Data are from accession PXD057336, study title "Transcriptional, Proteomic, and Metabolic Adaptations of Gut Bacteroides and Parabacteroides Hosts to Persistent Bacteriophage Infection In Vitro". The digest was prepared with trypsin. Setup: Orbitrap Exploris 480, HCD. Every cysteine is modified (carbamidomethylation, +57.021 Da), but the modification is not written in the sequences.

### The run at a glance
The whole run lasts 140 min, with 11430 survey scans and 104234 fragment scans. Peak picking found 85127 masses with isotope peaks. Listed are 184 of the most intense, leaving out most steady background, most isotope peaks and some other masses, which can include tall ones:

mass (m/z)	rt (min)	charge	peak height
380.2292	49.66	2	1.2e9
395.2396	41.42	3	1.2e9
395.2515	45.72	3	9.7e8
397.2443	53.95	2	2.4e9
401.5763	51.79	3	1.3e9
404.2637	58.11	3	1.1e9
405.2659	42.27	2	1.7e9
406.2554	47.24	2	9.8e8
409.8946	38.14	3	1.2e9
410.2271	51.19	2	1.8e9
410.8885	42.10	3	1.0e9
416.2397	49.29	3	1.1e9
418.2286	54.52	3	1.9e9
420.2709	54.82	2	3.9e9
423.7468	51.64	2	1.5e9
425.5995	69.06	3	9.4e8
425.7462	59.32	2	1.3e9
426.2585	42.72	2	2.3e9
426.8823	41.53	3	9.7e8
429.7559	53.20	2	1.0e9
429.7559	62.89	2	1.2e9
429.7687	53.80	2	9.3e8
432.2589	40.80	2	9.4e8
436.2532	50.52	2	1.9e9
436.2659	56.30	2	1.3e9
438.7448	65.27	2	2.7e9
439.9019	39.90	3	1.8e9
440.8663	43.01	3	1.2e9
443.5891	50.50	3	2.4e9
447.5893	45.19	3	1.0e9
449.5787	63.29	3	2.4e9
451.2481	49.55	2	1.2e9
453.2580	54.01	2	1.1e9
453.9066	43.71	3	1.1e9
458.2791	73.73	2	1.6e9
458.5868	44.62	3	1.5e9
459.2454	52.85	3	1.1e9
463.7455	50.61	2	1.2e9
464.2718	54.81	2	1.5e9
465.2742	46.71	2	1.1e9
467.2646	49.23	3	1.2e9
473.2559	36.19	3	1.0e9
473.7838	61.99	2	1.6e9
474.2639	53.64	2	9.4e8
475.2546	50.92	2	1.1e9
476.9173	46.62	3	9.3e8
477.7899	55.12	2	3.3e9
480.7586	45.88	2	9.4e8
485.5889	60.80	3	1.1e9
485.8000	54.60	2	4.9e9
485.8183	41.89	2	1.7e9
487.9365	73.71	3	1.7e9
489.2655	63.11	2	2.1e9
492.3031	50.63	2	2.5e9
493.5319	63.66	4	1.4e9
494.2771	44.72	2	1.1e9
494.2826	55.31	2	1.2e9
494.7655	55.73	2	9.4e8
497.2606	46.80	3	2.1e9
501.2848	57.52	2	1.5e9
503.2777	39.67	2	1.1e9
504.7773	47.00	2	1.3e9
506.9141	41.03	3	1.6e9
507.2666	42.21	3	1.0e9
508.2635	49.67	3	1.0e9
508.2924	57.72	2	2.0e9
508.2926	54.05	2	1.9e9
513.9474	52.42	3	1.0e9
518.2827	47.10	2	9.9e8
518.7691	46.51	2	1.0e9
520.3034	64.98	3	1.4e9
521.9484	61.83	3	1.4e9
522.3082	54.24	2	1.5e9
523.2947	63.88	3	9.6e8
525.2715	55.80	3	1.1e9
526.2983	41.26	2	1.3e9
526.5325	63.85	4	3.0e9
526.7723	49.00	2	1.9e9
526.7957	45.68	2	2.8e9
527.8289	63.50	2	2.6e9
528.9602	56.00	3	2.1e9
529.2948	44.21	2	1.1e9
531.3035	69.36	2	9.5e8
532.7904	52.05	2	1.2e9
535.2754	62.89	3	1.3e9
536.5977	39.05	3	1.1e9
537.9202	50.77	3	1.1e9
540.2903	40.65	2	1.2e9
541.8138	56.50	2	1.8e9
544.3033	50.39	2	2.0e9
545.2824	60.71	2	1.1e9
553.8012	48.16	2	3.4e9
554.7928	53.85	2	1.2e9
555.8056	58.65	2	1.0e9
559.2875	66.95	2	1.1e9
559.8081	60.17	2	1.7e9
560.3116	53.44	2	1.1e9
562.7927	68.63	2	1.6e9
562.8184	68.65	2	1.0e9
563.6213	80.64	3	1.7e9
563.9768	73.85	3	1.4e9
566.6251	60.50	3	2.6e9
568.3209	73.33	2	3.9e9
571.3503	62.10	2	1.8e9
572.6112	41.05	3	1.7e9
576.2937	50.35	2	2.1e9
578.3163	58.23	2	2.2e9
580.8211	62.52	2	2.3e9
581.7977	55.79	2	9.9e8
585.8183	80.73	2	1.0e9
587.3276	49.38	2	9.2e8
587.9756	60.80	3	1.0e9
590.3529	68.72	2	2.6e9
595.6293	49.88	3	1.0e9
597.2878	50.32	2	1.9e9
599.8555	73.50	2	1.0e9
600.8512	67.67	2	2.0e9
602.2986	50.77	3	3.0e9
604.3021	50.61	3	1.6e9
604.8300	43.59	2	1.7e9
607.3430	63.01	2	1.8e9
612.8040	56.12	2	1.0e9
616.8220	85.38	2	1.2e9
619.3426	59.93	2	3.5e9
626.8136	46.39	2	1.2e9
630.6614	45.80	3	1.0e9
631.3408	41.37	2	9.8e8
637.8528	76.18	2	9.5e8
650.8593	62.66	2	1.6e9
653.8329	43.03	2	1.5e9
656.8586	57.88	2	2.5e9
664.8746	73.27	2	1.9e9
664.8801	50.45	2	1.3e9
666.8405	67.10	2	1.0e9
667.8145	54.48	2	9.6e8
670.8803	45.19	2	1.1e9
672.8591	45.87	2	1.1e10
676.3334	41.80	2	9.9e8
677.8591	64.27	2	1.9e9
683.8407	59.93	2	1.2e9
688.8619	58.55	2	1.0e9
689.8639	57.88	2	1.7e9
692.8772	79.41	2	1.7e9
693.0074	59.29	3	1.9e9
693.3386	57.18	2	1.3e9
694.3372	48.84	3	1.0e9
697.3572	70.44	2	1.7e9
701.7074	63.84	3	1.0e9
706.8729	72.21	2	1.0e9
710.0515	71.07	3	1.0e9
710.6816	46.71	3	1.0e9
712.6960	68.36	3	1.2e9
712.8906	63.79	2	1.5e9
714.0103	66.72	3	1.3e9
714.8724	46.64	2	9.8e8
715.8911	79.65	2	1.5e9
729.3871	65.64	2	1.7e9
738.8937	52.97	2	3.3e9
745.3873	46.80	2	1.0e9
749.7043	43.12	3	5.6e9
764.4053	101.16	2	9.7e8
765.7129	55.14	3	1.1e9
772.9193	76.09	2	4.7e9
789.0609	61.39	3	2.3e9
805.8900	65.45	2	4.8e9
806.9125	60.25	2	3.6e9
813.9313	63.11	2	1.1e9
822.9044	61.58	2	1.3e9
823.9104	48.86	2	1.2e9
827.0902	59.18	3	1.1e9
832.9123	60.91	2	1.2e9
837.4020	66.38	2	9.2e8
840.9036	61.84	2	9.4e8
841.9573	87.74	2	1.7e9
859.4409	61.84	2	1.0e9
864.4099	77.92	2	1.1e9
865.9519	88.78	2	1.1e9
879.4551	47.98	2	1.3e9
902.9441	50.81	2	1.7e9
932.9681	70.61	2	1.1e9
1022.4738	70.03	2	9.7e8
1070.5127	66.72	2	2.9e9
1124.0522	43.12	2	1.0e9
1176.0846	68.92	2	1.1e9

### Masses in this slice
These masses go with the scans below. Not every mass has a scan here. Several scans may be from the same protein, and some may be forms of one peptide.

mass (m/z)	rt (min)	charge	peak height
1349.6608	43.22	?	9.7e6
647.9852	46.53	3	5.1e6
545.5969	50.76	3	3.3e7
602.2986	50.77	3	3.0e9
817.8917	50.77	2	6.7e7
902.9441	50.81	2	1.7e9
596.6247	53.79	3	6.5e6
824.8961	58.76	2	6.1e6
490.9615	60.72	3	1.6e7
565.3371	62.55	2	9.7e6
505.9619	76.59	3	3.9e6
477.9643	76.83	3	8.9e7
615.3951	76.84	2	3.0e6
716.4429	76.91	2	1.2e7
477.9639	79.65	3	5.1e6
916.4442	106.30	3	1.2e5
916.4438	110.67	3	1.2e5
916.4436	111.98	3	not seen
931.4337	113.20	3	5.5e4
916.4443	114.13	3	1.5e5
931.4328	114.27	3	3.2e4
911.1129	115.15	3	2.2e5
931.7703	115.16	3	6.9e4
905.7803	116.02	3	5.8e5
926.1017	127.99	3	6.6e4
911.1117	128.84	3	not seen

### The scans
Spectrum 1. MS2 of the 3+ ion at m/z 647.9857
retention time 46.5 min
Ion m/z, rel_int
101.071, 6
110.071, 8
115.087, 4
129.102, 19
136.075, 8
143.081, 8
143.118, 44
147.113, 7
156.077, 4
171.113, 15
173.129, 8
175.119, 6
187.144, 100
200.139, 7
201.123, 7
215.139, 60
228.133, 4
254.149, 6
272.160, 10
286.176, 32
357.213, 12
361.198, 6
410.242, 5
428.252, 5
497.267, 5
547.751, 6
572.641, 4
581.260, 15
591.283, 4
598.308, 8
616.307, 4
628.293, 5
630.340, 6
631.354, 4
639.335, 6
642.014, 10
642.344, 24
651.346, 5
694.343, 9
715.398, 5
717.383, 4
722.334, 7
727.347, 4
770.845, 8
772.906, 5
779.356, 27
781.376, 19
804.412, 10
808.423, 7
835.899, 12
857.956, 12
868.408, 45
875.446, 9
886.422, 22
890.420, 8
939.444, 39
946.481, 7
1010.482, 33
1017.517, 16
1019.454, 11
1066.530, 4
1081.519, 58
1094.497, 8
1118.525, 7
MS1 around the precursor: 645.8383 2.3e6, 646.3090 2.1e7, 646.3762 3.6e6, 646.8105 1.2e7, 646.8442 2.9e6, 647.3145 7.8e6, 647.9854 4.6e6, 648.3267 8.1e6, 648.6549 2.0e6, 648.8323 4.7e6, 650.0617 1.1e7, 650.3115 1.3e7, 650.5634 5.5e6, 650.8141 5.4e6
Peptide candidates: {"GITINTSHVEYETANRH": "high, 99%"}
Source protein: Elongation factor Tu (tuf, A0A4Q5HIY9, Bacteroides intestinalis)
Peak annotations: 110.071 is H immonium | 136.075 is Y immonium | 143.118 is a2 | 156.077 is y1 | 171.113 is b2 | 254.149 is b3-H2O | 272.160 is b3 | 591.283 is y15^3 | 598.308 is y5 | 628.293 is y10^2 | 722.334 is y12^2 | 727.347 is y6 | 770.845 is y13-NH3^2 | 779.356 is y13^2 | 835.899 is y14^2 | 886.422 is y15^2 | 890.420 is y7 | 1019.454 is y8 | 1118.525 is y9

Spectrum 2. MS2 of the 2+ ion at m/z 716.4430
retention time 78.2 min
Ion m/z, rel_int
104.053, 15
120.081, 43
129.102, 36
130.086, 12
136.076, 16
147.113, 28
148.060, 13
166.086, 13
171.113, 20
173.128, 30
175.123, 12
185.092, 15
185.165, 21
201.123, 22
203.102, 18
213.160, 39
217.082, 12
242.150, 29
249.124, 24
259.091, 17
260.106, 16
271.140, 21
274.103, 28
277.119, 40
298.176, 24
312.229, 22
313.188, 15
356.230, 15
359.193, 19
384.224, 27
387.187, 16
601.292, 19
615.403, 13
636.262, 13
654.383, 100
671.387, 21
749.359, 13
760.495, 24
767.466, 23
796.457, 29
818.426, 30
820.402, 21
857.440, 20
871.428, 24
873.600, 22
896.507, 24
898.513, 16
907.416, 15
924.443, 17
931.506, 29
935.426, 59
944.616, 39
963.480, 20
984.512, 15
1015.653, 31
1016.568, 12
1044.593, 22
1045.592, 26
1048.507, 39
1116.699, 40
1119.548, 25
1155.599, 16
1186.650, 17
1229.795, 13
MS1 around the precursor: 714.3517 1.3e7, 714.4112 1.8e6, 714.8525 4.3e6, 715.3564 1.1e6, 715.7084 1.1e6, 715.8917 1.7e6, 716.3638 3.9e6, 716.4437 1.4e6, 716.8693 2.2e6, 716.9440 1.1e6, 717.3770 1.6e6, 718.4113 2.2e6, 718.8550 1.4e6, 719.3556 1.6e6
Peptide candidates: {"TTLTAAITTVLAKK": "fairly high, 90%"}
Source protein: Elongation factor Tu (tuf, A0A4Q5HIY9, Bacteroides intestinalis)
Peak annotations: 129.102 is y1-H2O | 130.086 is y1-NH3 | 147.113 is y1 | 185.092 is b2-H2O | 203.102 is b2 | 298.176 is b3-H2O | 615.403 is y12^2 | 654.383 is b7-H2O | 760.495 is y7 | 944.616 is y9 | 1015.653 is y10 | 1116.699 is y11 | 1229.795 is y12
Another precursor seems to contribute: LGAAAIDAIM[Oxidation]EGQR/2 at m/z 716.37, with 171.113 is b2 | 242.150 is b3 | 313.188 is b4 | 384.224 is b5 | 749.359 is y6 | 796.457 is b9 | 820.402 is y7 | 935.426 is y8 | 1048.507 is y9 | 1119.548 is y10

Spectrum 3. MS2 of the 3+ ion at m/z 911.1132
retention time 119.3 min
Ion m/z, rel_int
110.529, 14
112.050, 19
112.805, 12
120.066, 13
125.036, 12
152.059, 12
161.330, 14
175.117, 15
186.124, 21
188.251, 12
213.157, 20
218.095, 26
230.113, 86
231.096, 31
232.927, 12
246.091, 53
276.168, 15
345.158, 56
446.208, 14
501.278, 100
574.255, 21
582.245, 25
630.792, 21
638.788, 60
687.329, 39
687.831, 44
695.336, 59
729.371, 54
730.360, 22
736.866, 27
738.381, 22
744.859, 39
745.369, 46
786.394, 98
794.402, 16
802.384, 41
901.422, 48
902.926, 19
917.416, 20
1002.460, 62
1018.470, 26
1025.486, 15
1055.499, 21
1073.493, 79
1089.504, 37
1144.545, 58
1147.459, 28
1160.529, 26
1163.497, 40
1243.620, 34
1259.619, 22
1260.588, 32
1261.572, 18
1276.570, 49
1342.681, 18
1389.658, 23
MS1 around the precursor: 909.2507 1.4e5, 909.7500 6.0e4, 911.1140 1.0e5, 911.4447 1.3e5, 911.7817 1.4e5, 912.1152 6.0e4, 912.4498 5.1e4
Peptide candidates: {"NMVTGAAQM[Oxidation]DGAIIVVAATDGPMPQTR": "high, 99%"}
Source protein: Elongation factor Tu (tuf, A0A4Q5HIY9, Bacteroides intestinalis)
Peak annotations: 175.117 is y1 | 218.095 is a2 | 230.113 is internal-QT | 246.091 is b2 | 276.168 is y2 | 345.158 is b3 | 446.208 is b4 | 501.278 is y4 | 729.371 is y6 | 786.394 is y7 | 901.422 is y8 | 1002.460 is y9 | 1055.499 is y10-H2O | 1073.493 is y10 | 1144.545 is y11 | 1163.497 is b12 | 1243.620 is y12 | 1276.570 is b13 | 1342.681 is y13 | 1389.658 is b14

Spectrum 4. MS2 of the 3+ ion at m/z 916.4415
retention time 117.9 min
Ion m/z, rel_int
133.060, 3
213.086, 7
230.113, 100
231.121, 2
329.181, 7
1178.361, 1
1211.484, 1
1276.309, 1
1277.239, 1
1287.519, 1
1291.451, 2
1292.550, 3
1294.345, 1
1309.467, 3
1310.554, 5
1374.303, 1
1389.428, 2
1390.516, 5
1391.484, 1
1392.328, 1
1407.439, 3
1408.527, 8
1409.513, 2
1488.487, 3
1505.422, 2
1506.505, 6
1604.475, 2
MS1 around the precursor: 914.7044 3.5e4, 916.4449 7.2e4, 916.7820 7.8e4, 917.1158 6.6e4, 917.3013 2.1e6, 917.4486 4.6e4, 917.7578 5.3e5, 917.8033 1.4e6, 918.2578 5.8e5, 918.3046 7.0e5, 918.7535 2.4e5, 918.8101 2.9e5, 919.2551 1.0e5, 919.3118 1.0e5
Peptide candidates: {"NM[Oxidation]VTGAAQM[Oxidation]DGAIIVVAATDGPMPQTR": "low, 40%", "NM[Oxidation]VTGAAQMDGAIIVVAATDGPM[Oxidation]PQTR": "very low, 10%", "NMVTGAAQM[Oxidation]DGAIIVVAATDGPM[Oxidation]PQTR": "very low, 10%"}
The peaks do not settle the modification site.
Source protein: Elongation factor Tu (tuf, A0A4Q5HIY9, Bacteroides intestinalis), if the peptide is right
Peak annotations (best match): 1292.550 is b13

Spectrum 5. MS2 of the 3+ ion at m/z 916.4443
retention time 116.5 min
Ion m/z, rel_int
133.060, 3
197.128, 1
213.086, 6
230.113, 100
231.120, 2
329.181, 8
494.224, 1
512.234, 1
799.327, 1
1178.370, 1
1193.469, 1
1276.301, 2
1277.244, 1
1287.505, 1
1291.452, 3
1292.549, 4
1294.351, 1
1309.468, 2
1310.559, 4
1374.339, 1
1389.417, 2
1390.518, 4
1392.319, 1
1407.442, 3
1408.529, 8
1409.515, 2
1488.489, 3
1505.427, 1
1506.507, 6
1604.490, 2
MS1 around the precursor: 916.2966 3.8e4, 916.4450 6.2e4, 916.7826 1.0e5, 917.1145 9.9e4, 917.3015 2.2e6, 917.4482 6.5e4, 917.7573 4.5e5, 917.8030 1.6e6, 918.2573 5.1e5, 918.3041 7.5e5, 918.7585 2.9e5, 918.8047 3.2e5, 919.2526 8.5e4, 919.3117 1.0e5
Peptide candidates: {"NM[Oxidation]VTGAAQM[Oxidation]DGAIIVVAATDGPMPQTR": "low, 40%", "NM[Oxidation]VTGAAQMDGAIIVVAATDGPM[Oxidation]PQTR": "very low, 10%", "NMVTGAAQM[Oxidation]DGAIIVVAATDGPM[Oxidation]PQTR": "very low, 10%"}
The peaks do not settle the modification site.
Source protein: Elongation factor Tu (tuf, A0A4Q5HIY9, Bacteroides intestinalis), if the peptide is right
Peak annotations (best match): 1292.549 is b13

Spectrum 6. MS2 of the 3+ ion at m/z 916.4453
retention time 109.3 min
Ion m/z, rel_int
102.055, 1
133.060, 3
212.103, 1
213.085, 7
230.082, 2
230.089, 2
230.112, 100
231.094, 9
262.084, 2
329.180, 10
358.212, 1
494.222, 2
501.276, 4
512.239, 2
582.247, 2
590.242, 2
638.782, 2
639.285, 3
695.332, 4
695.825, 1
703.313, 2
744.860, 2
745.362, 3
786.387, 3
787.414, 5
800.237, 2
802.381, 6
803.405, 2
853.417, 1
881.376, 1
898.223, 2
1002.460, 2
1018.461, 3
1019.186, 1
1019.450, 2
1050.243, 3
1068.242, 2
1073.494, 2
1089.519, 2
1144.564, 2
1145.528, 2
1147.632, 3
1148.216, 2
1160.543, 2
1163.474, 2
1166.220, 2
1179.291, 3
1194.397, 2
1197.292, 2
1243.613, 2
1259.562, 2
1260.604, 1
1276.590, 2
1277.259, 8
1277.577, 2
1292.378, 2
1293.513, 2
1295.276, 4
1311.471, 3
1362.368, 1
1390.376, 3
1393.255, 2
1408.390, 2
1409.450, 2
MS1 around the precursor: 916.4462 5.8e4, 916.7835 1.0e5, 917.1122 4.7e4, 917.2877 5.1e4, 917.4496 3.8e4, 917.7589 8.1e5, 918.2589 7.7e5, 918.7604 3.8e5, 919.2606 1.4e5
Against scan 3, this peptide measures about 16.00 Da heavier. Recurring here: scan 3's b12 and y4. Shifted by that mass: scan 3's b2 to 262.084, y6 to 745.362, y7 to 802.381, y9 to 1018.461, y11 to 1160.543.
Peptide candidates: {"NM[Oxidation]VTGAAQMDGAIIVVAATDGPM[Oxidation]PQTR": "medium, 80%", "NMVTGAAQM[Oxidation]DGAIIVVAATDGPM[Oxidation]PQTR": "very low, 10%"}
The peaks do not settle the modification site.
Source protein: Elongation factor Tu (tuf, A0A4Q5HIY9, Bacteroides intestinalis)
Peak annotations (best match): 262.084 is b2 | 501.276 is y4 | 745.362 is y6 | 802.381 is y7 | 853.417 is y8-CH4SO | 1018.461 is y9 | 1160.543 is y11 | 1163.474 is b12 | 1243.613 is y25^2

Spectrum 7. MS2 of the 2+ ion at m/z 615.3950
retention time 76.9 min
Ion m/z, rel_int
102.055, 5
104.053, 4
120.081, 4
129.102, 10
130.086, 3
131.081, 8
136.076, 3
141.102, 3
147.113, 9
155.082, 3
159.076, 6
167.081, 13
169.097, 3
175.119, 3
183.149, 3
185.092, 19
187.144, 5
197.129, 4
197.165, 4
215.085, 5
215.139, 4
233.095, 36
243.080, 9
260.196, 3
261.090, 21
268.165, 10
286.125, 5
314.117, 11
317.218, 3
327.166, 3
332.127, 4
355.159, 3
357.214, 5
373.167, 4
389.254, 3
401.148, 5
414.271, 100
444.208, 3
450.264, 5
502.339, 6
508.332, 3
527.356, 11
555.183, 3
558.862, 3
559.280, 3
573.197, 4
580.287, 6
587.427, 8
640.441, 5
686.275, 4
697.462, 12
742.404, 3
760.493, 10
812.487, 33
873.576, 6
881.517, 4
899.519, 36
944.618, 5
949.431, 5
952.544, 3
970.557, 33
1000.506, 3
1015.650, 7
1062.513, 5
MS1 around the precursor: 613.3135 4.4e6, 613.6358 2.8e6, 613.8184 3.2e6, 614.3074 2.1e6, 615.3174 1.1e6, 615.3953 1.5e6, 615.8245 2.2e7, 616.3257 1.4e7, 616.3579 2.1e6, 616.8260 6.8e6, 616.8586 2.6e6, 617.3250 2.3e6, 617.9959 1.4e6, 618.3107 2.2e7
Against scan 2, the neutral mass is about 202.10 Da lighter. The peaks in common include scan 2's y1, y7, y9 and y10.
Peptide candidates: {"LTAAITTVLAKK": "fairly high, 90%"}
Source protein: Elongation factor Tu (tuf, A0A4Q5HIY9, Bacteroides intestinalis)
Peak annotations: 129.102 is y1-H2O | 130.086 is y1-NH3 | 147.113 is y1 | 187.144 is a2 | 197.129 is b2-H2O | 215.139 is b2 | 268.165 is b3-H2O | 357.214 is b4 | 508.332 is y10^2 | 760.493 is y7 | 873.576 is y8 | 944.618 is y9 | 1015.650 is y10

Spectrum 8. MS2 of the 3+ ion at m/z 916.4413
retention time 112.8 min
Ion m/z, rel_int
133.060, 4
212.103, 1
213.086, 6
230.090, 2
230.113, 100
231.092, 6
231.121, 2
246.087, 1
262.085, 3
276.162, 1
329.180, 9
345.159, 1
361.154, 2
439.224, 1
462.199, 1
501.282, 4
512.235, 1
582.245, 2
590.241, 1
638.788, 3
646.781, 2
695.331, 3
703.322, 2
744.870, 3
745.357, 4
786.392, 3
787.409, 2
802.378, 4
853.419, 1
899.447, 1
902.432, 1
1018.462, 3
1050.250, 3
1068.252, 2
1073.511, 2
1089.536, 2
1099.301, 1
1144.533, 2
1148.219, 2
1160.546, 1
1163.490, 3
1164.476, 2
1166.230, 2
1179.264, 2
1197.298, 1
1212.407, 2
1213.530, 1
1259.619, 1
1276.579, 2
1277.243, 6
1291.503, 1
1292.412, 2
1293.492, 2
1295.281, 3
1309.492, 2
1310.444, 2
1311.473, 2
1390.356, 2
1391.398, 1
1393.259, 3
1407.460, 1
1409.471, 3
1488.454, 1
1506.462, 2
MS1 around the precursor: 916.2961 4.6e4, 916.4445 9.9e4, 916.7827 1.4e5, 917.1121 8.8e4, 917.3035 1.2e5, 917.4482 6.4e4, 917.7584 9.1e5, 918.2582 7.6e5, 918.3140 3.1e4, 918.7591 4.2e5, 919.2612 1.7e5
Compared with scan 3, the neutral mass is about 15.98 Da heavier. The peaks in common include scan 3's b12, b13, y2 and y4. Moved by the same mass: scan 3's b4 to 462.199, y6 to 745.357, y7 to 802.378, y9 to 1018.462, y11 to 1160.546.
Peptide candidates: {"NM[Oxidation]VTGAAQMDGAIIVVAATDGPM[Oxidation]PQTR": "medium, 80%", "NMVTGAAQM[Oxidation]DGAIIVVAATDGPM[Oxidation]PQTR": "very low, 10%"}
The peaks do not settle the modification site.
Source protein: Elongation factor Tu (tuf, A0A4Q5HIY9, Bacteroides intestinalis)
Peak annotations (best match): 262.085 is b2 | 276.162 is y2 | 361.154 is b3 | 462.199 is b4 | 501.282 is y4 | 745.357 is y6 | 802.378 is y7 | 853.419 is y8-CH4SO | 1018.462 is y9 | 1160.546 is y11 | 1163.490 is b12 | 1259.619 is y12 | 1276.579 is b13

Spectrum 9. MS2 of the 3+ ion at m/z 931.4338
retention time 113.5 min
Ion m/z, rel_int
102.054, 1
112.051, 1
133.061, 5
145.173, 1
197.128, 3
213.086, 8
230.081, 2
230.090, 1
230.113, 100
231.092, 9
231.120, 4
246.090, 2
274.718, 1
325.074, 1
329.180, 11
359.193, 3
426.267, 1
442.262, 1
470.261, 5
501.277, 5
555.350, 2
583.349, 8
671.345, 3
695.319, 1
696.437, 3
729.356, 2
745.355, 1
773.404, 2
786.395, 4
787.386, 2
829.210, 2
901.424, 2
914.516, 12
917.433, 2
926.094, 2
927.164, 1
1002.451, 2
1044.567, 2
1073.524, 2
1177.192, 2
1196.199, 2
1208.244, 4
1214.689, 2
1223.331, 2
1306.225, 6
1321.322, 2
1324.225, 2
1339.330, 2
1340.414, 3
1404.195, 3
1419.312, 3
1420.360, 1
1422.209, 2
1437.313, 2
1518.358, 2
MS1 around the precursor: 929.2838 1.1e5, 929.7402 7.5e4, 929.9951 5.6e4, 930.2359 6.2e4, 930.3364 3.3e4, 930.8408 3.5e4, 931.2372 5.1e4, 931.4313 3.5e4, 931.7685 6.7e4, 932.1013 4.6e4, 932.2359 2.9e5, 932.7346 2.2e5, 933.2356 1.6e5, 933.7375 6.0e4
Peptide candidates: {"NMVTGAAQM[Oxidation]DGAIIVCAATDGPMPQTR": "low, 55%", "NM[Oxidation]VTGAAQMDGAIIVCAATDGPMPQTR": "very low, 5%"}
The peaks do not settle the modification site.
Source protein: a variant or close relative of Elongation factor Tu (tuf, A0A4Q5HIY9, Bacteroides intestinalis), if the peptide is right
Peak annotations (best match): 246.090 is b2 | 501.277 is y4 | 786.395 is y7 | 901.424 is y8 | 1002.451 is y9 | 1073.524 is y10

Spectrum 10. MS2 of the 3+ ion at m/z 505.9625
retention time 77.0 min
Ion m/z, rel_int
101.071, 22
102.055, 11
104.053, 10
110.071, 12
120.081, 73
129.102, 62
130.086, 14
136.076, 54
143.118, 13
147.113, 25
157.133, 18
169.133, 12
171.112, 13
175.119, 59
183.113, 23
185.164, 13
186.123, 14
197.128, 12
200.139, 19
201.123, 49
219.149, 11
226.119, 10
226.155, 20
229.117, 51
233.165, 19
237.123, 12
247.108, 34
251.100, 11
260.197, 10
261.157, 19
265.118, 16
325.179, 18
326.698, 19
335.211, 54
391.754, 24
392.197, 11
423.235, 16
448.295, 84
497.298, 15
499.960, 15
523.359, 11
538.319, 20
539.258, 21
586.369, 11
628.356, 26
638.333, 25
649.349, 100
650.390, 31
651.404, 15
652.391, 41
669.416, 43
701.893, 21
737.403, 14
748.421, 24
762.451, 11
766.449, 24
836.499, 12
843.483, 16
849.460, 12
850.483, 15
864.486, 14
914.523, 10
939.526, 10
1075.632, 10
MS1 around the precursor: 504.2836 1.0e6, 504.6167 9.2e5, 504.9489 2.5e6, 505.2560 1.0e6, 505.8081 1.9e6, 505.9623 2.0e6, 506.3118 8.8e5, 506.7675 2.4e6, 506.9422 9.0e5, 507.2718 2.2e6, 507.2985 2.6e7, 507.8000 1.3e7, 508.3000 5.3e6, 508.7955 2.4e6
Peptide candidates: {"QVNVPKLVVFMNK": "high, 99%"}
Source protein: Elongation factor Tu (tuf, A0A4Q5HIY9, Bacteroides intestinalis)
Peak annotations: 101.071 is a1 | 104.053 is M immonium | 120.081 is F immonium | 129.102 is y1-H2O | 130.086 is y1-NH3 | 147.113 is y1 | 200.139 is a2 | 261.157 is y2 | 392.197 is y3 | 423.235 is b4-H2O | 499.960 is precursor-H2O^3 | 538.319 is y9^2 | 539.258 is y4 | 638.333 is y5 | 737.403 is y6 | 762.451 is b7-NH3 | 850.483 is y7 | 1075.632 is y9

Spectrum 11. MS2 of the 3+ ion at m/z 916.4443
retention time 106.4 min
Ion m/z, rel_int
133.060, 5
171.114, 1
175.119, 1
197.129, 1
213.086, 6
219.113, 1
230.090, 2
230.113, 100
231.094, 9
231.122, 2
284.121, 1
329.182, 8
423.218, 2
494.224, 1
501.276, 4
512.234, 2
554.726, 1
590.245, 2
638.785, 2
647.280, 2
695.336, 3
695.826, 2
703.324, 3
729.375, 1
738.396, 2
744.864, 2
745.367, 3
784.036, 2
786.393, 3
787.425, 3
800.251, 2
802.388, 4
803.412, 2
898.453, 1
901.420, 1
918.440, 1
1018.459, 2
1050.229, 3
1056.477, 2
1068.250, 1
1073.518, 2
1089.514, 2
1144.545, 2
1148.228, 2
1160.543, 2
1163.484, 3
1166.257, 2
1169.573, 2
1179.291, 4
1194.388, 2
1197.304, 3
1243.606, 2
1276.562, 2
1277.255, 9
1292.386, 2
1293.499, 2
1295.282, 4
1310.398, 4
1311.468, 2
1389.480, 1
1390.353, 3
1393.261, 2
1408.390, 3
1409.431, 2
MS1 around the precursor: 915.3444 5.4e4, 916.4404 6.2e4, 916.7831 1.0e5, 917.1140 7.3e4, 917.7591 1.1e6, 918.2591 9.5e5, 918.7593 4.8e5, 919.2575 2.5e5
Peptide candidates: {"NMVTGAAQM[Oxidation]DGAIIVVAATDGPM[Oxidation]PQTR": "low, 40%", "NM[Oxidation]VTGAAQMDGAIIVVAATDGPM[Oxidation]PQTR": "very low, 35%", "NM[Oxidation]VTGAAQM[Oxidation]DGAIIVVAATDGPMPQTR": "very low, 15%"}
The peaks do not settle the modification site.
Source protein: Elongation factor Tu (tuf, A0A4Q5HIY9, Bacteroides intestinalis)
Peak annotations (best match): 175.119 is y1 | 501.276 is y4 | 745.367 is y6 | 802.388 is y7 | 1018.459 is y9 | 1089.514 is y10 | 1160.543 is y11 | 1163.484 is b12 | 1276.562 is b13

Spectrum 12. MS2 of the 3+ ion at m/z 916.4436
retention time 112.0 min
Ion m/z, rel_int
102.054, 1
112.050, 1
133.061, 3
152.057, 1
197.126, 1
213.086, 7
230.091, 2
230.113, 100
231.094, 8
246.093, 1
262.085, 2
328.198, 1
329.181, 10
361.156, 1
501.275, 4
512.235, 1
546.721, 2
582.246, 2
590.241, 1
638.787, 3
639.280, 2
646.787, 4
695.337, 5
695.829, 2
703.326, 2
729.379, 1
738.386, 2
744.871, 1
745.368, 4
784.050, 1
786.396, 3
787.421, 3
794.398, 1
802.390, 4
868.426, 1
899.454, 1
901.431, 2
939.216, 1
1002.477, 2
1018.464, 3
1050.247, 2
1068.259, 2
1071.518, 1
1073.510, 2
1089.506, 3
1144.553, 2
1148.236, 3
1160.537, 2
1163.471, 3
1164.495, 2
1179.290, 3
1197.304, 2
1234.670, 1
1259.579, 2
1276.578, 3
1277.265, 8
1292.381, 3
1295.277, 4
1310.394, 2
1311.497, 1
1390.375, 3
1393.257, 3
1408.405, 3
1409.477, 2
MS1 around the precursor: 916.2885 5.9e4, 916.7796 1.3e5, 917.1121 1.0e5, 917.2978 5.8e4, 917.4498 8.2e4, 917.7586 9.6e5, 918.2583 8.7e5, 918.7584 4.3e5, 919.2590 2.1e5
Compared with scan 3, this peptide measures about 15.99 Da heavier. Shared peaks include that scan's b13 and y4. Moved by the same mass: scan 3's b2 to 262.085, b3 to 361.156, y6 to 745.368, y7 to 802.390, y9 to 1018.464.
Peptide candidates: {"NM[Oxidation]VTGAAQMDGAIIVVAATDGPM[Oxidation]PQTR": "medium, 80%", "NMVTGAAQM[Oxidation]DGAIIVVAATDGPM[Oxidation]PQTR": "very low, 10%"}
The peaks do not settle the modification site.
Source protein: Elongation factor Tu (tuf, A0A4Q5HIY9, Bacteroides intestinalis)
Peak annotations (best match): 262.085 is b2 | 361.156 is b3 | 501.275 is y4 | 738.386 is y7-CH4SO | 745.368 is y6 | 802.390 is y7 | 1018.464 is y9 | 1089.506 is y10 | 1160.537 is y11 | 1163.471 is b12 | 1276.578 is b13

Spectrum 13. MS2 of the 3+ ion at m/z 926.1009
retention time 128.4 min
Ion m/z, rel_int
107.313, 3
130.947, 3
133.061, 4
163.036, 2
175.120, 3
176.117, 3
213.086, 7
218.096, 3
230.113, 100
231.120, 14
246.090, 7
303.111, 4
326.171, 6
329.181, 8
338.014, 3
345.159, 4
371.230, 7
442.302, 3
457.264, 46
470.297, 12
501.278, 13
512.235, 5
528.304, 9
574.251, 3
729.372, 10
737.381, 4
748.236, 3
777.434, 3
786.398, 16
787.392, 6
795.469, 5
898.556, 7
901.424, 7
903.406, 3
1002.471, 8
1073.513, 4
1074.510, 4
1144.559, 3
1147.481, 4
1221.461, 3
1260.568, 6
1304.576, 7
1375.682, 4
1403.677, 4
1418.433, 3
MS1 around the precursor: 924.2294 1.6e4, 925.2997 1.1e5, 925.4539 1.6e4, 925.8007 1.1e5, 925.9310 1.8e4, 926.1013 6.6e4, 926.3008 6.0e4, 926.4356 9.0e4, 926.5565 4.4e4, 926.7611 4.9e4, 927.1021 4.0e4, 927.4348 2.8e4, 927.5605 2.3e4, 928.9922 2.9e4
Peptide candidates: {"NMVTGAAQMDGAIIVCAATDGPMPQTR": "high, 99%"}
Source protein: a variant or close relative of Elongation factor Tu (tuf, A0A4Q5HIY9, Bacteroides intestinalis)
Peak annotations: 175.120 is y1 | 218.096 is a2 | 230.113 is internal-TGA | 246.090 is b2 | 303.111 is internal-CAA | 329.181 is internal-VTGA | 345.159 is b3 | 501.278 is y4 | 729.372 is y6 | 786.398 is y7 | 901.424 is y8 | 1002.471 is y9 | 1073.513 is y10 | 1074.510 is y10 M+1 | 1144.559 is y11 | 1147.481 is b12 | 1260.568 is b13 | 1304.576 is y12

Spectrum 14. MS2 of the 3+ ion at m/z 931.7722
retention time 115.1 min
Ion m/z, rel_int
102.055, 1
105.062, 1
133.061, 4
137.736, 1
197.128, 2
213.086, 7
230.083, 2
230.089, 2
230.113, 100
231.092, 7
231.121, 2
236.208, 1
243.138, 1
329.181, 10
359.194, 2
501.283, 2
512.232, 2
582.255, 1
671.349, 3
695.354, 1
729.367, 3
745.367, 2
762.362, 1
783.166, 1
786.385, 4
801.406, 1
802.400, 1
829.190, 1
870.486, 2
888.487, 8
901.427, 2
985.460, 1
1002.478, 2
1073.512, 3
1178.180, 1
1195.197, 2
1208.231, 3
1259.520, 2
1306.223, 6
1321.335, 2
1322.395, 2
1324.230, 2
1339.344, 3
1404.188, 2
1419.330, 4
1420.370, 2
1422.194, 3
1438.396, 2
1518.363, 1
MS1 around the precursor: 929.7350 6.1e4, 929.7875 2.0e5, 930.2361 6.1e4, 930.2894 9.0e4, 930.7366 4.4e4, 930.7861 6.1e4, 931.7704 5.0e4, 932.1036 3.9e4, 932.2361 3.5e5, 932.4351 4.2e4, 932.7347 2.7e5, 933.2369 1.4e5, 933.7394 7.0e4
Peptide candidates: {"NMVTGAAQM[Oxidation]DGAIIVCAATDGPMPQTR with an M+1 precursor": "very low, 30%", "NM[Oxidation]VTGAAQMDGAIIVCAATDGPMPQTR with an M+1 precursor": "very low, 30%"}
The peaks do not settle the modification site.
Source protein: a variant or close relative of Elongation factor Tu (tuf, A0A4Q5HIY9, Bacteroides intestinalis), if the peptide is right
Peak annotations (best match): 501.283 is y4 | 729.367 is y6 | 901.427 is y8 | 985.460 is y9-NH3 | 1002.478 is y9 | 1073.512 is y10

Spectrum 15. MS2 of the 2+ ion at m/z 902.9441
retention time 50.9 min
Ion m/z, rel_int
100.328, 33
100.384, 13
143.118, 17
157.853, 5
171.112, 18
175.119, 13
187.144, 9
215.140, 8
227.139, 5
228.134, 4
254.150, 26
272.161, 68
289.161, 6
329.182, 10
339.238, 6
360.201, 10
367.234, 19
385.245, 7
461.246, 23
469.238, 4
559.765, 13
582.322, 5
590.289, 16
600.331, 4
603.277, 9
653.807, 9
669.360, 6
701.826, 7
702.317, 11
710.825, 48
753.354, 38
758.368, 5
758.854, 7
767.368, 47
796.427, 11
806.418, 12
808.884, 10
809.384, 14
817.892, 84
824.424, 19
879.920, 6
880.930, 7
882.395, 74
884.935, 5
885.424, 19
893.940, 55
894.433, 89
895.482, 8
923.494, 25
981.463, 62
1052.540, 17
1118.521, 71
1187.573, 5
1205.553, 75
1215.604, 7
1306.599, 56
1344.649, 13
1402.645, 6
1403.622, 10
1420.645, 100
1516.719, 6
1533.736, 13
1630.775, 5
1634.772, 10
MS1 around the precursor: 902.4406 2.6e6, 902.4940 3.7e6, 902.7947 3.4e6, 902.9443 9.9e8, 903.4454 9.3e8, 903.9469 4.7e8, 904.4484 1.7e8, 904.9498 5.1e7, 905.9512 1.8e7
Compared with scan 1, the neutral mass is about 137.06 Da lighter. Shared peaks include scan 1's b2 and b3. Moved by the same mass: that scan's y5 to 461.246 (y4 here), y6 to 590.289 (y5 here), y7 to 753.354 (y6 here), y8 to 882.395 (y7 here), y9 to 981.463 (y8 here).
Peptide candidates: {"GITINTSHVEYETANR": "high, 99%"}
Source protein: Elongation factor Tu (tuf, A0A4Q5HIY9, Bacteroides intestinalis)
Peak annotations: 143.118 is a2 | 171.112 is b2 | 175.119 is y1 | 187.144 is internal-IT-CO | 215.140 is internal-IT | 228.134 is internal-IN | 254.150 is b3-H2O | 272.161 is b3 | 289.161 is y2 | 329.182 is internal-TIN | 360.201 is y3 | 367.234 is b4-H2O | 385.245 is b4 | 461.246 is y4 | 559.765 is y9^2 | 582.322 is b6-H2O | 590.289 is y5 | 600.331 is b6 | 603.277 is y10^2 | 653.807 is y11^2 | 669.360 is b7-H2O | 701.826 is y12-H2O^2 | 702.317 is y12-NH3^2 | 710.825 is y12^2 | 753.354 is y6 | 758.368 is y13-H2O^2 | 767.368 is y13^2 | 796.427 is a8 | 806.418 is b8-H2O | 808.884 is y14-H2O^2 | 809.384 is y14-NH3^2 | 817.892 is y14^2 | 824.424 is b8 | 882.395 is y7 | 893.940 is precursor-H2O^2 | 894.433 is precursor-NH3^2 | 923.494 is b9 | 981.463 is y8 | 1052.540 is b10 | 1118.521 is y9 | 1205.553 is y10 | 1215.604 is b11 | 1306.599 is y11 | 1344.649 is b12 | 1402.645 is y12-H2O | 1403.622 is y12-NH3 | 1420.645 is y12 | 1516.719 is b14 | 1533.736 is y13 | 1630.775 is b15 | 1634.772 is y14

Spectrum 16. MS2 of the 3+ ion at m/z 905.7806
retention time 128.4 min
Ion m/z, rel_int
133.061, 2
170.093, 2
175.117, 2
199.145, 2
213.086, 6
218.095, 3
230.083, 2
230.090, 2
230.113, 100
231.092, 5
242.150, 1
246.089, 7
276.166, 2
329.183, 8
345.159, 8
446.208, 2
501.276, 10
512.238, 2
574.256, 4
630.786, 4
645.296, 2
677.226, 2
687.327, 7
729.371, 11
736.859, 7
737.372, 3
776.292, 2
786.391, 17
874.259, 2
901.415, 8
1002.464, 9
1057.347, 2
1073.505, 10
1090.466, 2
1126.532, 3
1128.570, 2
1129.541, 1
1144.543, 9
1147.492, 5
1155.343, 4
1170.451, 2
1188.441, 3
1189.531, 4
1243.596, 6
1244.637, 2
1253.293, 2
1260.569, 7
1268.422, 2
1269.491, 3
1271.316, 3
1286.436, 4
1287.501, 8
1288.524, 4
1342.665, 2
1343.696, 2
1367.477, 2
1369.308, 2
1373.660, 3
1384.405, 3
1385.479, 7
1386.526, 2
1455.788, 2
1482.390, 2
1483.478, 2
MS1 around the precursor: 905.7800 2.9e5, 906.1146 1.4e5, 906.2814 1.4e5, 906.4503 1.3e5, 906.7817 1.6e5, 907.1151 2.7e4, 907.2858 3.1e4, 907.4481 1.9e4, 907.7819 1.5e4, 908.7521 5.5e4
Relative to scan 3, the neutral mass is about 16.00 Da lighter. Shared peaks include that scan's y6, y7, y8, y9, y10, y11, y12 and y13. Shifted by that mass: scan 3's b12 to 1147.492, b13 to 1260.569, b14 to 1373.660.
Peptide candidates: {"NMVTGAAQMDGAIIVVAATDGPMPQTR": "high, 99%"}
Source protein: Elongation factor Tu (tuf, A0A4Q5HIY9, Bacteroides intestinalis)
Peak annotations: 175.117 is y1 | 218.095 is a2 | 230.113 is internal-TGA | 242.150 is internal-GAI | 246.089 is b2 | 276.166 is y2 | 329.183 is internal-VTGA | 345.159 is b3 | 446.208 is b4 | 501.276 is y4 | 574.256 is b6 | 645.296 is b7 | 729.371 is y6 | 786.391 is y7 | 901.415 is y8 | 1002.464 is y9 | 1073.505 is y10 | 1126.532 is y11-H2O | 1144.543 is y11 | 1147.492 is b12 | 1243.596 is y12 | 1260.569 is b13 | 1342.665 is y13 | 1373.660 is b14 | 1455.788 is y14

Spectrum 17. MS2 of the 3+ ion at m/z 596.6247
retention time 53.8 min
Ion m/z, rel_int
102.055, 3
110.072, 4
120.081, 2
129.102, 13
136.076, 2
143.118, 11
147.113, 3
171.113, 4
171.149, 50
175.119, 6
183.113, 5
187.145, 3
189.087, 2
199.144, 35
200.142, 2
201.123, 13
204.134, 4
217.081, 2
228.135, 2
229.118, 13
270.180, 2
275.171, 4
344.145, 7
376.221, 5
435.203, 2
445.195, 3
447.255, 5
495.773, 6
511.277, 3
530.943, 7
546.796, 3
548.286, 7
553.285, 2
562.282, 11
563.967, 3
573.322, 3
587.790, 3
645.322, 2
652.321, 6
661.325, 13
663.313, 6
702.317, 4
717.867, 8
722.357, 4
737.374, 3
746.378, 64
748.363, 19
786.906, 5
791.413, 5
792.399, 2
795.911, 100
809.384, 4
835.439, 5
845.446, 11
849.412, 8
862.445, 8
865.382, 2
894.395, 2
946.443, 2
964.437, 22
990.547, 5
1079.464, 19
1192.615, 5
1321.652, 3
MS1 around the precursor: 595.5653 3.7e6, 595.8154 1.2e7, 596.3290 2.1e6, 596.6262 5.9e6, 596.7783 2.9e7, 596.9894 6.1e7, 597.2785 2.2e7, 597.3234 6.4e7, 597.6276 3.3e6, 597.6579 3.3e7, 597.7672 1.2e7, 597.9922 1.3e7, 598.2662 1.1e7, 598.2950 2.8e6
Peptide candidates: unassigned

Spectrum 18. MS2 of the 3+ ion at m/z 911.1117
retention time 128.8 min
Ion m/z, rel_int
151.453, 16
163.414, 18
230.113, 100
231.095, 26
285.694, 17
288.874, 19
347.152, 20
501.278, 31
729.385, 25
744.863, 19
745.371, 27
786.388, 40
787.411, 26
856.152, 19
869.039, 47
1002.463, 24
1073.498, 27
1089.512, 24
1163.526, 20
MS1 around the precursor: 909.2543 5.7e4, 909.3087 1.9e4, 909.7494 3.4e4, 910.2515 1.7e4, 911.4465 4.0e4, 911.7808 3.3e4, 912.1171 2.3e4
Peptide candidates: {"NMVTGAAQM[Oxidation]DGAIIVVAATDGPMPQTR": "very low, 30%", "NM[Oxidation]VTGAAQMDGAIIVVAATDGPMPQTR": "very low, 30%"}
The peaks do not settle the modification site.
Source protein: Elongation factor Tu (tuf, A0A4Q5HIY9, Bacteroides intestinalis), if the peptide is right
Peak annotations (best match): 230.113 is internal-TGA | 501.278 is y4 | 786.388 is y7 | 1002.463 is y9 | 1073.498 is y10

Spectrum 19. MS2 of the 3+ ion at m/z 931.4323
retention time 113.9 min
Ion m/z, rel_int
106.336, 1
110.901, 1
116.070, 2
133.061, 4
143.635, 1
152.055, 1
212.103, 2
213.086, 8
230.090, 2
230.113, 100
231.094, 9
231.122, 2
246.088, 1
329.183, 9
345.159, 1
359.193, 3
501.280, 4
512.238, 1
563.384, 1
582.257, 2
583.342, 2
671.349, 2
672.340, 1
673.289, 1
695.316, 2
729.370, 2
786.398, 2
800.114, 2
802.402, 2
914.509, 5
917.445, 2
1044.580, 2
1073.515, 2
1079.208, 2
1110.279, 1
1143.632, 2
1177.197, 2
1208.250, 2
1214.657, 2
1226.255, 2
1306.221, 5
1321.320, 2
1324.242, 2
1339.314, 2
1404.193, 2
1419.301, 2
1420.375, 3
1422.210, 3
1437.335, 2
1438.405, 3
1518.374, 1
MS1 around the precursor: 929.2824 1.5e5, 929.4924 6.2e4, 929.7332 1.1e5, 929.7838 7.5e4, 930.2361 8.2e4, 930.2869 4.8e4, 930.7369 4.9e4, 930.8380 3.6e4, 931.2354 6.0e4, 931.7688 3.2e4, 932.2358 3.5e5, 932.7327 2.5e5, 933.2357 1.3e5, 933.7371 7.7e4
Against scan 13, this peptide measures about 15.99 Da heavier. Shared peaks include that scan's b2, b3, y4, y6, y7 and y10.
Peptide candidates: {"NMVTGAAQM[Oxidation]DGAIIVCAATDGPMPQTR": "low, 60%"}
Source protein: a variant or close relative of Elongation factor Tu (tuf, A0A4Q5HIY9, Bacteroides intestinalis), if the peptide is right
Peak annotations: 246.088 is b2 | 345.159 is b3 | 501.280 is y4 | 729.370 is y6 | 786.398 is y7 | 1073.515 is y10

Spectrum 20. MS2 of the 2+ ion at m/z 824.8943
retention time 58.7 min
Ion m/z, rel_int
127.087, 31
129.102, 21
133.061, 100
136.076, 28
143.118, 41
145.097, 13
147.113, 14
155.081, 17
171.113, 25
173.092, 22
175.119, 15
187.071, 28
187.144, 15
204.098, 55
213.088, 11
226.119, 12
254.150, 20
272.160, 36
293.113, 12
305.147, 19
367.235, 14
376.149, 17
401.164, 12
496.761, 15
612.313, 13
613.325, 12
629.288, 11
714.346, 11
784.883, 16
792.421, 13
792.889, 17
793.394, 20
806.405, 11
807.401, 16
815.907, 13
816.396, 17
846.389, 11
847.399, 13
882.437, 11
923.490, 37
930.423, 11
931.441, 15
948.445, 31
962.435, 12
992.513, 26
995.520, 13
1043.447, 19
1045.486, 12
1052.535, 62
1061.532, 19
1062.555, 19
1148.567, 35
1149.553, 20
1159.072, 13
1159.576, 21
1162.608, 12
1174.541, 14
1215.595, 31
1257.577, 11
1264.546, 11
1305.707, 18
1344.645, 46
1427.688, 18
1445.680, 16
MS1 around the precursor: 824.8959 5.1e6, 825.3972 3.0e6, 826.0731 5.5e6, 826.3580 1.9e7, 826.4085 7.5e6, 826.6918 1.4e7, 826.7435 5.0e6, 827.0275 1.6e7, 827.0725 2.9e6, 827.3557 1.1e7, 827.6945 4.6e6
Relative to scan 15, the neutral mass is about 156.10 Da lighter. Shared peaks include scan 15's b2, b3, b9, b10, b11 and b12. Moved by the same mass: scan 15's y2 to 133.061 (y1 here), y3 to 204.098 (y2 here), y4 to 305.147 (y3 here), y9 to 962.435 (y8 here), y12 to 1264.546 (y11 here).
Peptide candidates: {"GITINTSHVEYETAN": "high, 99%"}
Source protein: Elongation factor Tu (tuf, A0A4Q5HIY9, Bacteroides intestinalis)
Peak annotations: 133.061 is y1 | 136.076 is Y immonium | 143.118 is a2 | 145.097 is internal-TA-CO | 155.081 is internal-TA-H2O | 171.113 is b2 | 173.092 is internal-TA | 187.071 is y2-NH3 | 204.098 is y2 | 254.150 is b3-H2O | 272.160 is b3 | 293.113 is internal-EY | 305.147 is y3 | 367.235 is b4-H2O | 714.346 is b13-H2O^2 | 806.405 is b8-H2O | 807.401 is b8-NH3 | 923.490 is b9 | 962.435 is y8 | 1052.535 is b10 | 1215.595 is b11 | 1264.546 is y11 | 1344.645 is b12 | 1427.688 is b13-H2O | 1445.680 is b13

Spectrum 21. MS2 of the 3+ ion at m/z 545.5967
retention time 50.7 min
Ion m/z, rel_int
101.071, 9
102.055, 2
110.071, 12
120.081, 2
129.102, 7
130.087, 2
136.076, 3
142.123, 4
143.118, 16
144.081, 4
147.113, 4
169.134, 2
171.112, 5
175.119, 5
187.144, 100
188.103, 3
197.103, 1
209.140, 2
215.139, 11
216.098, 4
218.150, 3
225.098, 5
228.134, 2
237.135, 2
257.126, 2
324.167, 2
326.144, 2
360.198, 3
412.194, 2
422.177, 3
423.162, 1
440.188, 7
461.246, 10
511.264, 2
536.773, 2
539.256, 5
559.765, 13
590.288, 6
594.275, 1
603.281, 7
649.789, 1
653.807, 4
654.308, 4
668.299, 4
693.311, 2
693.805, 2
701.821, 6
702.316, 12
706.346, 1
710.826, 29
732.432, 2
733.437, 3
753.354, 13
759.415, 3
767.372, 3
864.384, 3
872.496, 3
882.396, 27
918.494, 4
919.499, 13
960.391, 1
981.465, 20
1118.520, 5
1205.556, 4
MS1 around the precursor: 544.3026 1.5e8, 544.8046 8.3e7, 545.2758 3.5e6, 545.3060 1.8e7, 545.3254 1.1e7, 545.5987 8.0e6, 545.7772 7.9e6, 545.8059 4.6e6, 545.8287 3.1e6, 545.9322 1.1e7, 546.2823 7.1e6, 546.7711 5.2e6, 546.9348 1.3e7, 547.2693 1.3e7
Compared with scan 15, this peptide measures about 170.11 Da lighter. Shared peaks include that scan's y8, y9, y9^2, y10, y10^2, y11^2, y12^2 and y13^2. Shifted by that mass: that scan's b4 to 215.139 (b2 here).
Peptide candidates: {"TINTSHVEYETANR": "high, 99%"}
Source protein: Elongation factor Tu (tuf, A0A4Q5HIY9, Bacteroides intestinalis)
Peak annotations: 102.055 is E immonium | 110.071 is H immonium | 136.076 is Y immonium | 175.119 is y1 | 187.144 is a2 | 188.103 is internal-NT-CO | 197.103 is internal-SH-CO | 209.140 is internal-HV-CO | 215.139 is b2 | 216.098 is internal-NT | 225.098 is internal-SH | 228.134 is internal-IN | 237.135 is internal-HV | 324.167 is internal-SHV | 326.144 is internal-TSH | 360.198 is y3 | 440.188 is internal-NTSH | 461.246 is y4 | 559.765 is y9^2 | 590.288 is y5 | 594.275 is y10-H2O^2 | 603.281 is y10^2 | 653.807 is y11^2 | 654.308 is y11^2 M+1 | 701.821 is y12-H2O^2 | 702.316 is y12-NH3^2 | 710.826 is y12^2 | 753.354 is y6 | 767.372 is y13^2 | 864.384 is y7-H2O | 882.396 is y7 | 981.465 is y8 | 1118.520 is y9 | 1205.556 is y10

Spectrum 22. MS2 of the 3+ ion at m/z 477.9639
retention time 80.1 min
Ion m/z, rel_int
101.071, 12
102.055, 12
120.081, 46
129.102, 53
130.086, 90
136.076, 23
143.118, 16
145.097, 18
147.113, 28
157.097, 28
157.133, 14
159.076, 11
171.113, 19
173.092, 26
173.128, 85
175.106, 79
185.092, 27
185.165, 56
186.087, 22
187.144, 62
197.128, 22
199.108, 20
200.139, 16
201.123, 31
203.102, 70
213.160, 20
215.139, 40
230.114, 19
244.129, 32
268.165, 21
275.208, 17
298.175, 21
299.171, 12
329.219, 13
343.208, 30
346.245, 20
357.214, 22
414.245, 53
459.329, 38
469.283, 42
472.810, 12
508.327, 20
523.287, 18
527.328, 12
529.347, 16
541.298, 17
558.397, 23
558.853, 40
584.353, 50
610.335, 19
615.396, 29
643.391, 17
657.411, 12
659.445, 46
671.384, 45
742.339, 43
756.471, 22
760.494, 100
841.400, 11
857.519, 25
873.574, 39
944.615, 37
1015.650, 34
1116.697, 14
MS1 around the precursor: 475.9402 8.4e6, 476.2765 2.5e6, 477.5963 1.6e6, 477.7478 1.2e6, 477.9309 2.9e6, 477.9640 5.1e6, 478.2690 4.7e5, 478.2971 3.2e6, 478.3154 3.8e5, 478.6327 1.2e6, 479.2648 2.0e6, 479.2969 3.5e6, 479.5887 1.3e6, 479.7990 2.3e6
The same neutral mass as scan 2, in a different charge state, but 2 min later. Shared peaks include scan 2's b2, y1, y7, y9, y10, y11 and y12^2.
Peptide candidates: {"TTLTAAITTVLAKK": "high, 99%"}
Source protein: Elongation factor Tu (tuf, A0A4Q5HIY9, Bacteroides intestinalis)
Peak annotations: 129.102 is y1-H2O | 130.086 is y1-NH3 | 145.097 is internal-TA-CO | 147.113 is y1 | 173.092 is internal-TA | 175.106 is a2 | 185.092 is b2-H2O | 185.165 is internal-VL-CO | 187.144 is internal-TL-CO | 197.128 is internal-TL-H2O | 200.139 is internal-AK | 203.102 is b2 | 213.160 is internal-VL | 215.139 is internal-TL | 244.129 is internal-TAA | 275.208 is y2 | 298.175 is b3-H2O | 329.219 is y3-NH3 | 346.245 is y3 | 357.214 is internal-LTAA | 459.329 is y4 | 472.810 is y9^2 | 508.327 is y10^2 | 541.298 is b6-H2O | 558.397 is y5 | 558.853 is y11^2 | 615.396 is y12^2 | 643.391 is b13^2 | 657.411 is y13-NH3^2 | 659.445 is y6 | 760.494 is y7 | 873.574 is y8 | 944.615 is y9 | 1015.650 is y10 | 1116.697 is y11
Another precursor seems to contribute: SIGQFNLSGIAPAR/3 at m/z 477.60, with 201.123 is b2 | 343.208 is y3 | 414.245 is y4 | 527.328 is y5 | 584.353 is y6 | 671.384 is y7

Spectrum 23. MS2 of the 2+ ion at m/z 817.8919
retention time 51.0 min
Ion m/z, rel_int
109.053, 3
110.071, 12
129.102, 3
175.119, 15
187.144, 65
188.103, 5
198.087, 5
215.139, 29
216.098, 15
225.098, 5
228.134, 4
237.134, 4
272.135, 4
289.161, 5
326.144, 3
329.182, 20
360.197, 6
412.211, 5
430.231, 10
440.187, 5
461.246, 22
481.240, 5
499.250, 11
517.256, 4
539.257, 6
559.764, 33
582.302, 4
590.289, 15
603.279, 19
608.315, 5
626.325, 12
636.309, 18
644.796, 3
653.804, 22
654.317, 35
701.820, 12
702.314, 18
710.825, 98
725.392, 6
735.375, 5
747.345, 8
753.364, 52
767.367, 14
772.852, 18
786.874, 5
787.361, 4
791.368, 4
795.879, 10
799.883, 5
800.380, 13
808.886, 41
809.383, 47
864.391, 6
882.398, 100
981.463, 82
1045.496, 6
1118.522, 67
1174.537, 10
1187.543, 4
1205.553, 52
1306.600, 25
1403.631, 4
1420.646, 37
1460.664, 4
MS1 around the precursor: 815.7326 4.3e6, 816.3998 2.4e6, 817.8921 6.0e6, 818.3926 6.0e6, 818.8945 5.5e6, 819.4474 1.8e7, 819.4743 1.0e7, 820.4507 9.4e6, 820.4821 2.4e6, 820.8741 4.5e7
The same neutral mass as scan 21, in a different charge state and at about the same time. Recurring here: that scan's y8, y9, y9^2, y10, y10^2, y11^2, y12^2 and y13^2.
Peptide candidates: {"TINTSHVEYETANR": "high, 99%"}
Source protein: Elongation factor Tu (tuf, A0A4Q5HIY9, Bacteroides intestinalis)
Peak annotations: 110.071 is H immonium | 175.119 is y1 | 187.144 is a2 | 188.103 is internal-NT-CO | 198.087 is internal-NT-H2O | 215.139 is b2 | 216.098 is internal-NT | 225.098 is internal-SH | 228.134 is internal-IN | 237.134 is internal-HV | 272.135 is y2-NH3 | 289.161 is y2 | 326.144 is internal-TSH | 329.182 is b3 | 360.197 is y3 | 430.231 is b4 | 440.187 is internal-NTSH | 461.246 is y4 | 499.250 is b5-H2O | 517.256 is b5 | 559.764 is y9^2 | 590.289 is y5 | 603.279 is y10^2 | 626.325 is a6 | 636.309 is b6-H2O | 644.796 is y11-H2O^2 | 653.804 is y11^2 | 654.317 is b6 | 701.820 is y12-H2O^2 | 702.314 is y12-NH3^2 | 710.825 is y12^2 | 735.375 is b7-H2O | 767.367 is y13^2 | 808.886 is precursor-H2O^2 | 809.383 is precursor-NH3^2 | 864.391 is y7-H2O | 882.398 is y7 | 981.463 is y8 | 1045.496 is b9 | 1118.522 is y9 | 1174.537 is b10 | 1187.543 is y10-H2O | 1205.553 is y10 | 1306.600 is y11 | 1420.646 is y12 | 1460.664 is b13

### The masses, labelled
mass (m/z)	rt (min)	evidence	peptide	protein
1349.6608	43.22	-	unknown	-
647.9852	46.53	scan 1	GITINTSHVEYETANRH	tuf
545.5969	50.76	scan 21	TINTSHVEYETANR	tuf
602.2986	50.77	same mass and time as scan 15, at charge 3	GITINTSHVEYETANR	tuf
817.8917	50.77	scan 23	TINTSHVEYETANR	tuf
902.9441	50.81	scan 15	GITINTSHVEYETANR	tuf
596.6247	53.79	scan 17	unknown	-
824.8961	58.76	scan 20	GITINTSHVEYETAN	tuf
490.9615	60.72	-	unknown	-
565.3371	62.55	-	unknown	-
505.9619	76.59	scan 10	QVNVPKLVVFMNK	tuf
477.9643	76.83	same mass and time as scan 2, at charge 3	TTLTAAITTVLAKK	tuf
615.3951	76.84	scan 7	LTAAITTVLAKK	tuf
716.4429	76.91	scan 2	TTLTAAITTVLAKK	tuf
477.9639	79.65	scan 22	TTLTAAITTVLAKK	tuf
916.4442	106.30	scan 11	NMVTGAAQM[Oxidation]DGAIIVVAATDGPM[Oxidation]PQTR (site uncertain)	tuf
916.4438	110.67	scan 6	NM[Oxidation]VTGAAQMDGAIIVVAATDGPM[Oxidation]PQTR (site uncertain)	tuf
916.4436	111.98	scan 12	NM[Oxidation]VTGAAQMDGAIIVVAATDGPM[Oxidation]PQTR (site uncertain)	tuf
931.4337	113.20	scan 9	NMVTGAAQM[Oxidation]DGAIIVCAATDGPMPQTR (uncertain)	a variant or close relative of tuf, if the peptide is right
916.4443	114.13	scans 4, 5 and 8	NM[Oxidation]VTGAAQMDGAIIVVAATDGPM[Oxidation]PQTR (site uncertain)	tuf
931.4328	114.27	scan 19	NMVTGAAQM[Oxidation]DGAIIVCAATDGPMPQTR (uncertain)	a variant or close relative of tuf, if the peptide is right
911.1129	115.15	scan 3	NMVTGAAQM[Oxidation]DGAIIVVAATDGPMPQTR	tuf
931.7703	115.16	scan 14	NMVTGAAQM[Oxidation]DGAIIVCAATDGPMPQTR with an M+1 precursor (only a guess)	a variant or close relative of tuf, if the peptide is right
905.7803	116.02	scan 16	NMVTGAAQMDGAIIVVAATDGPMPQTR	tuf
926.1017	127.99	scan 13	NMVTGAAQMDGAIIVCAATDGPMPQTR	a variant or close relative of tuf
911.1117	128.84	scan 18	NMVTGAAQM[Oxidation]DGAIIVVAATDGPMPQTR (only a guess)	tuf, if the peptide is right

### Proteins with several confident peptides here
- Scans 1, 2, 3, 6, 7, 8, 10, 11, 12, 13, 15, 16, 20, 21, 22 and 23: 9 peptides of Elongation factor Tu (tuf, A0A4Q5HIY9, Bacteroides intestinalis) or of its close relatives. Scans 4, 5, 9, 14, 18 and 19 may belong here too.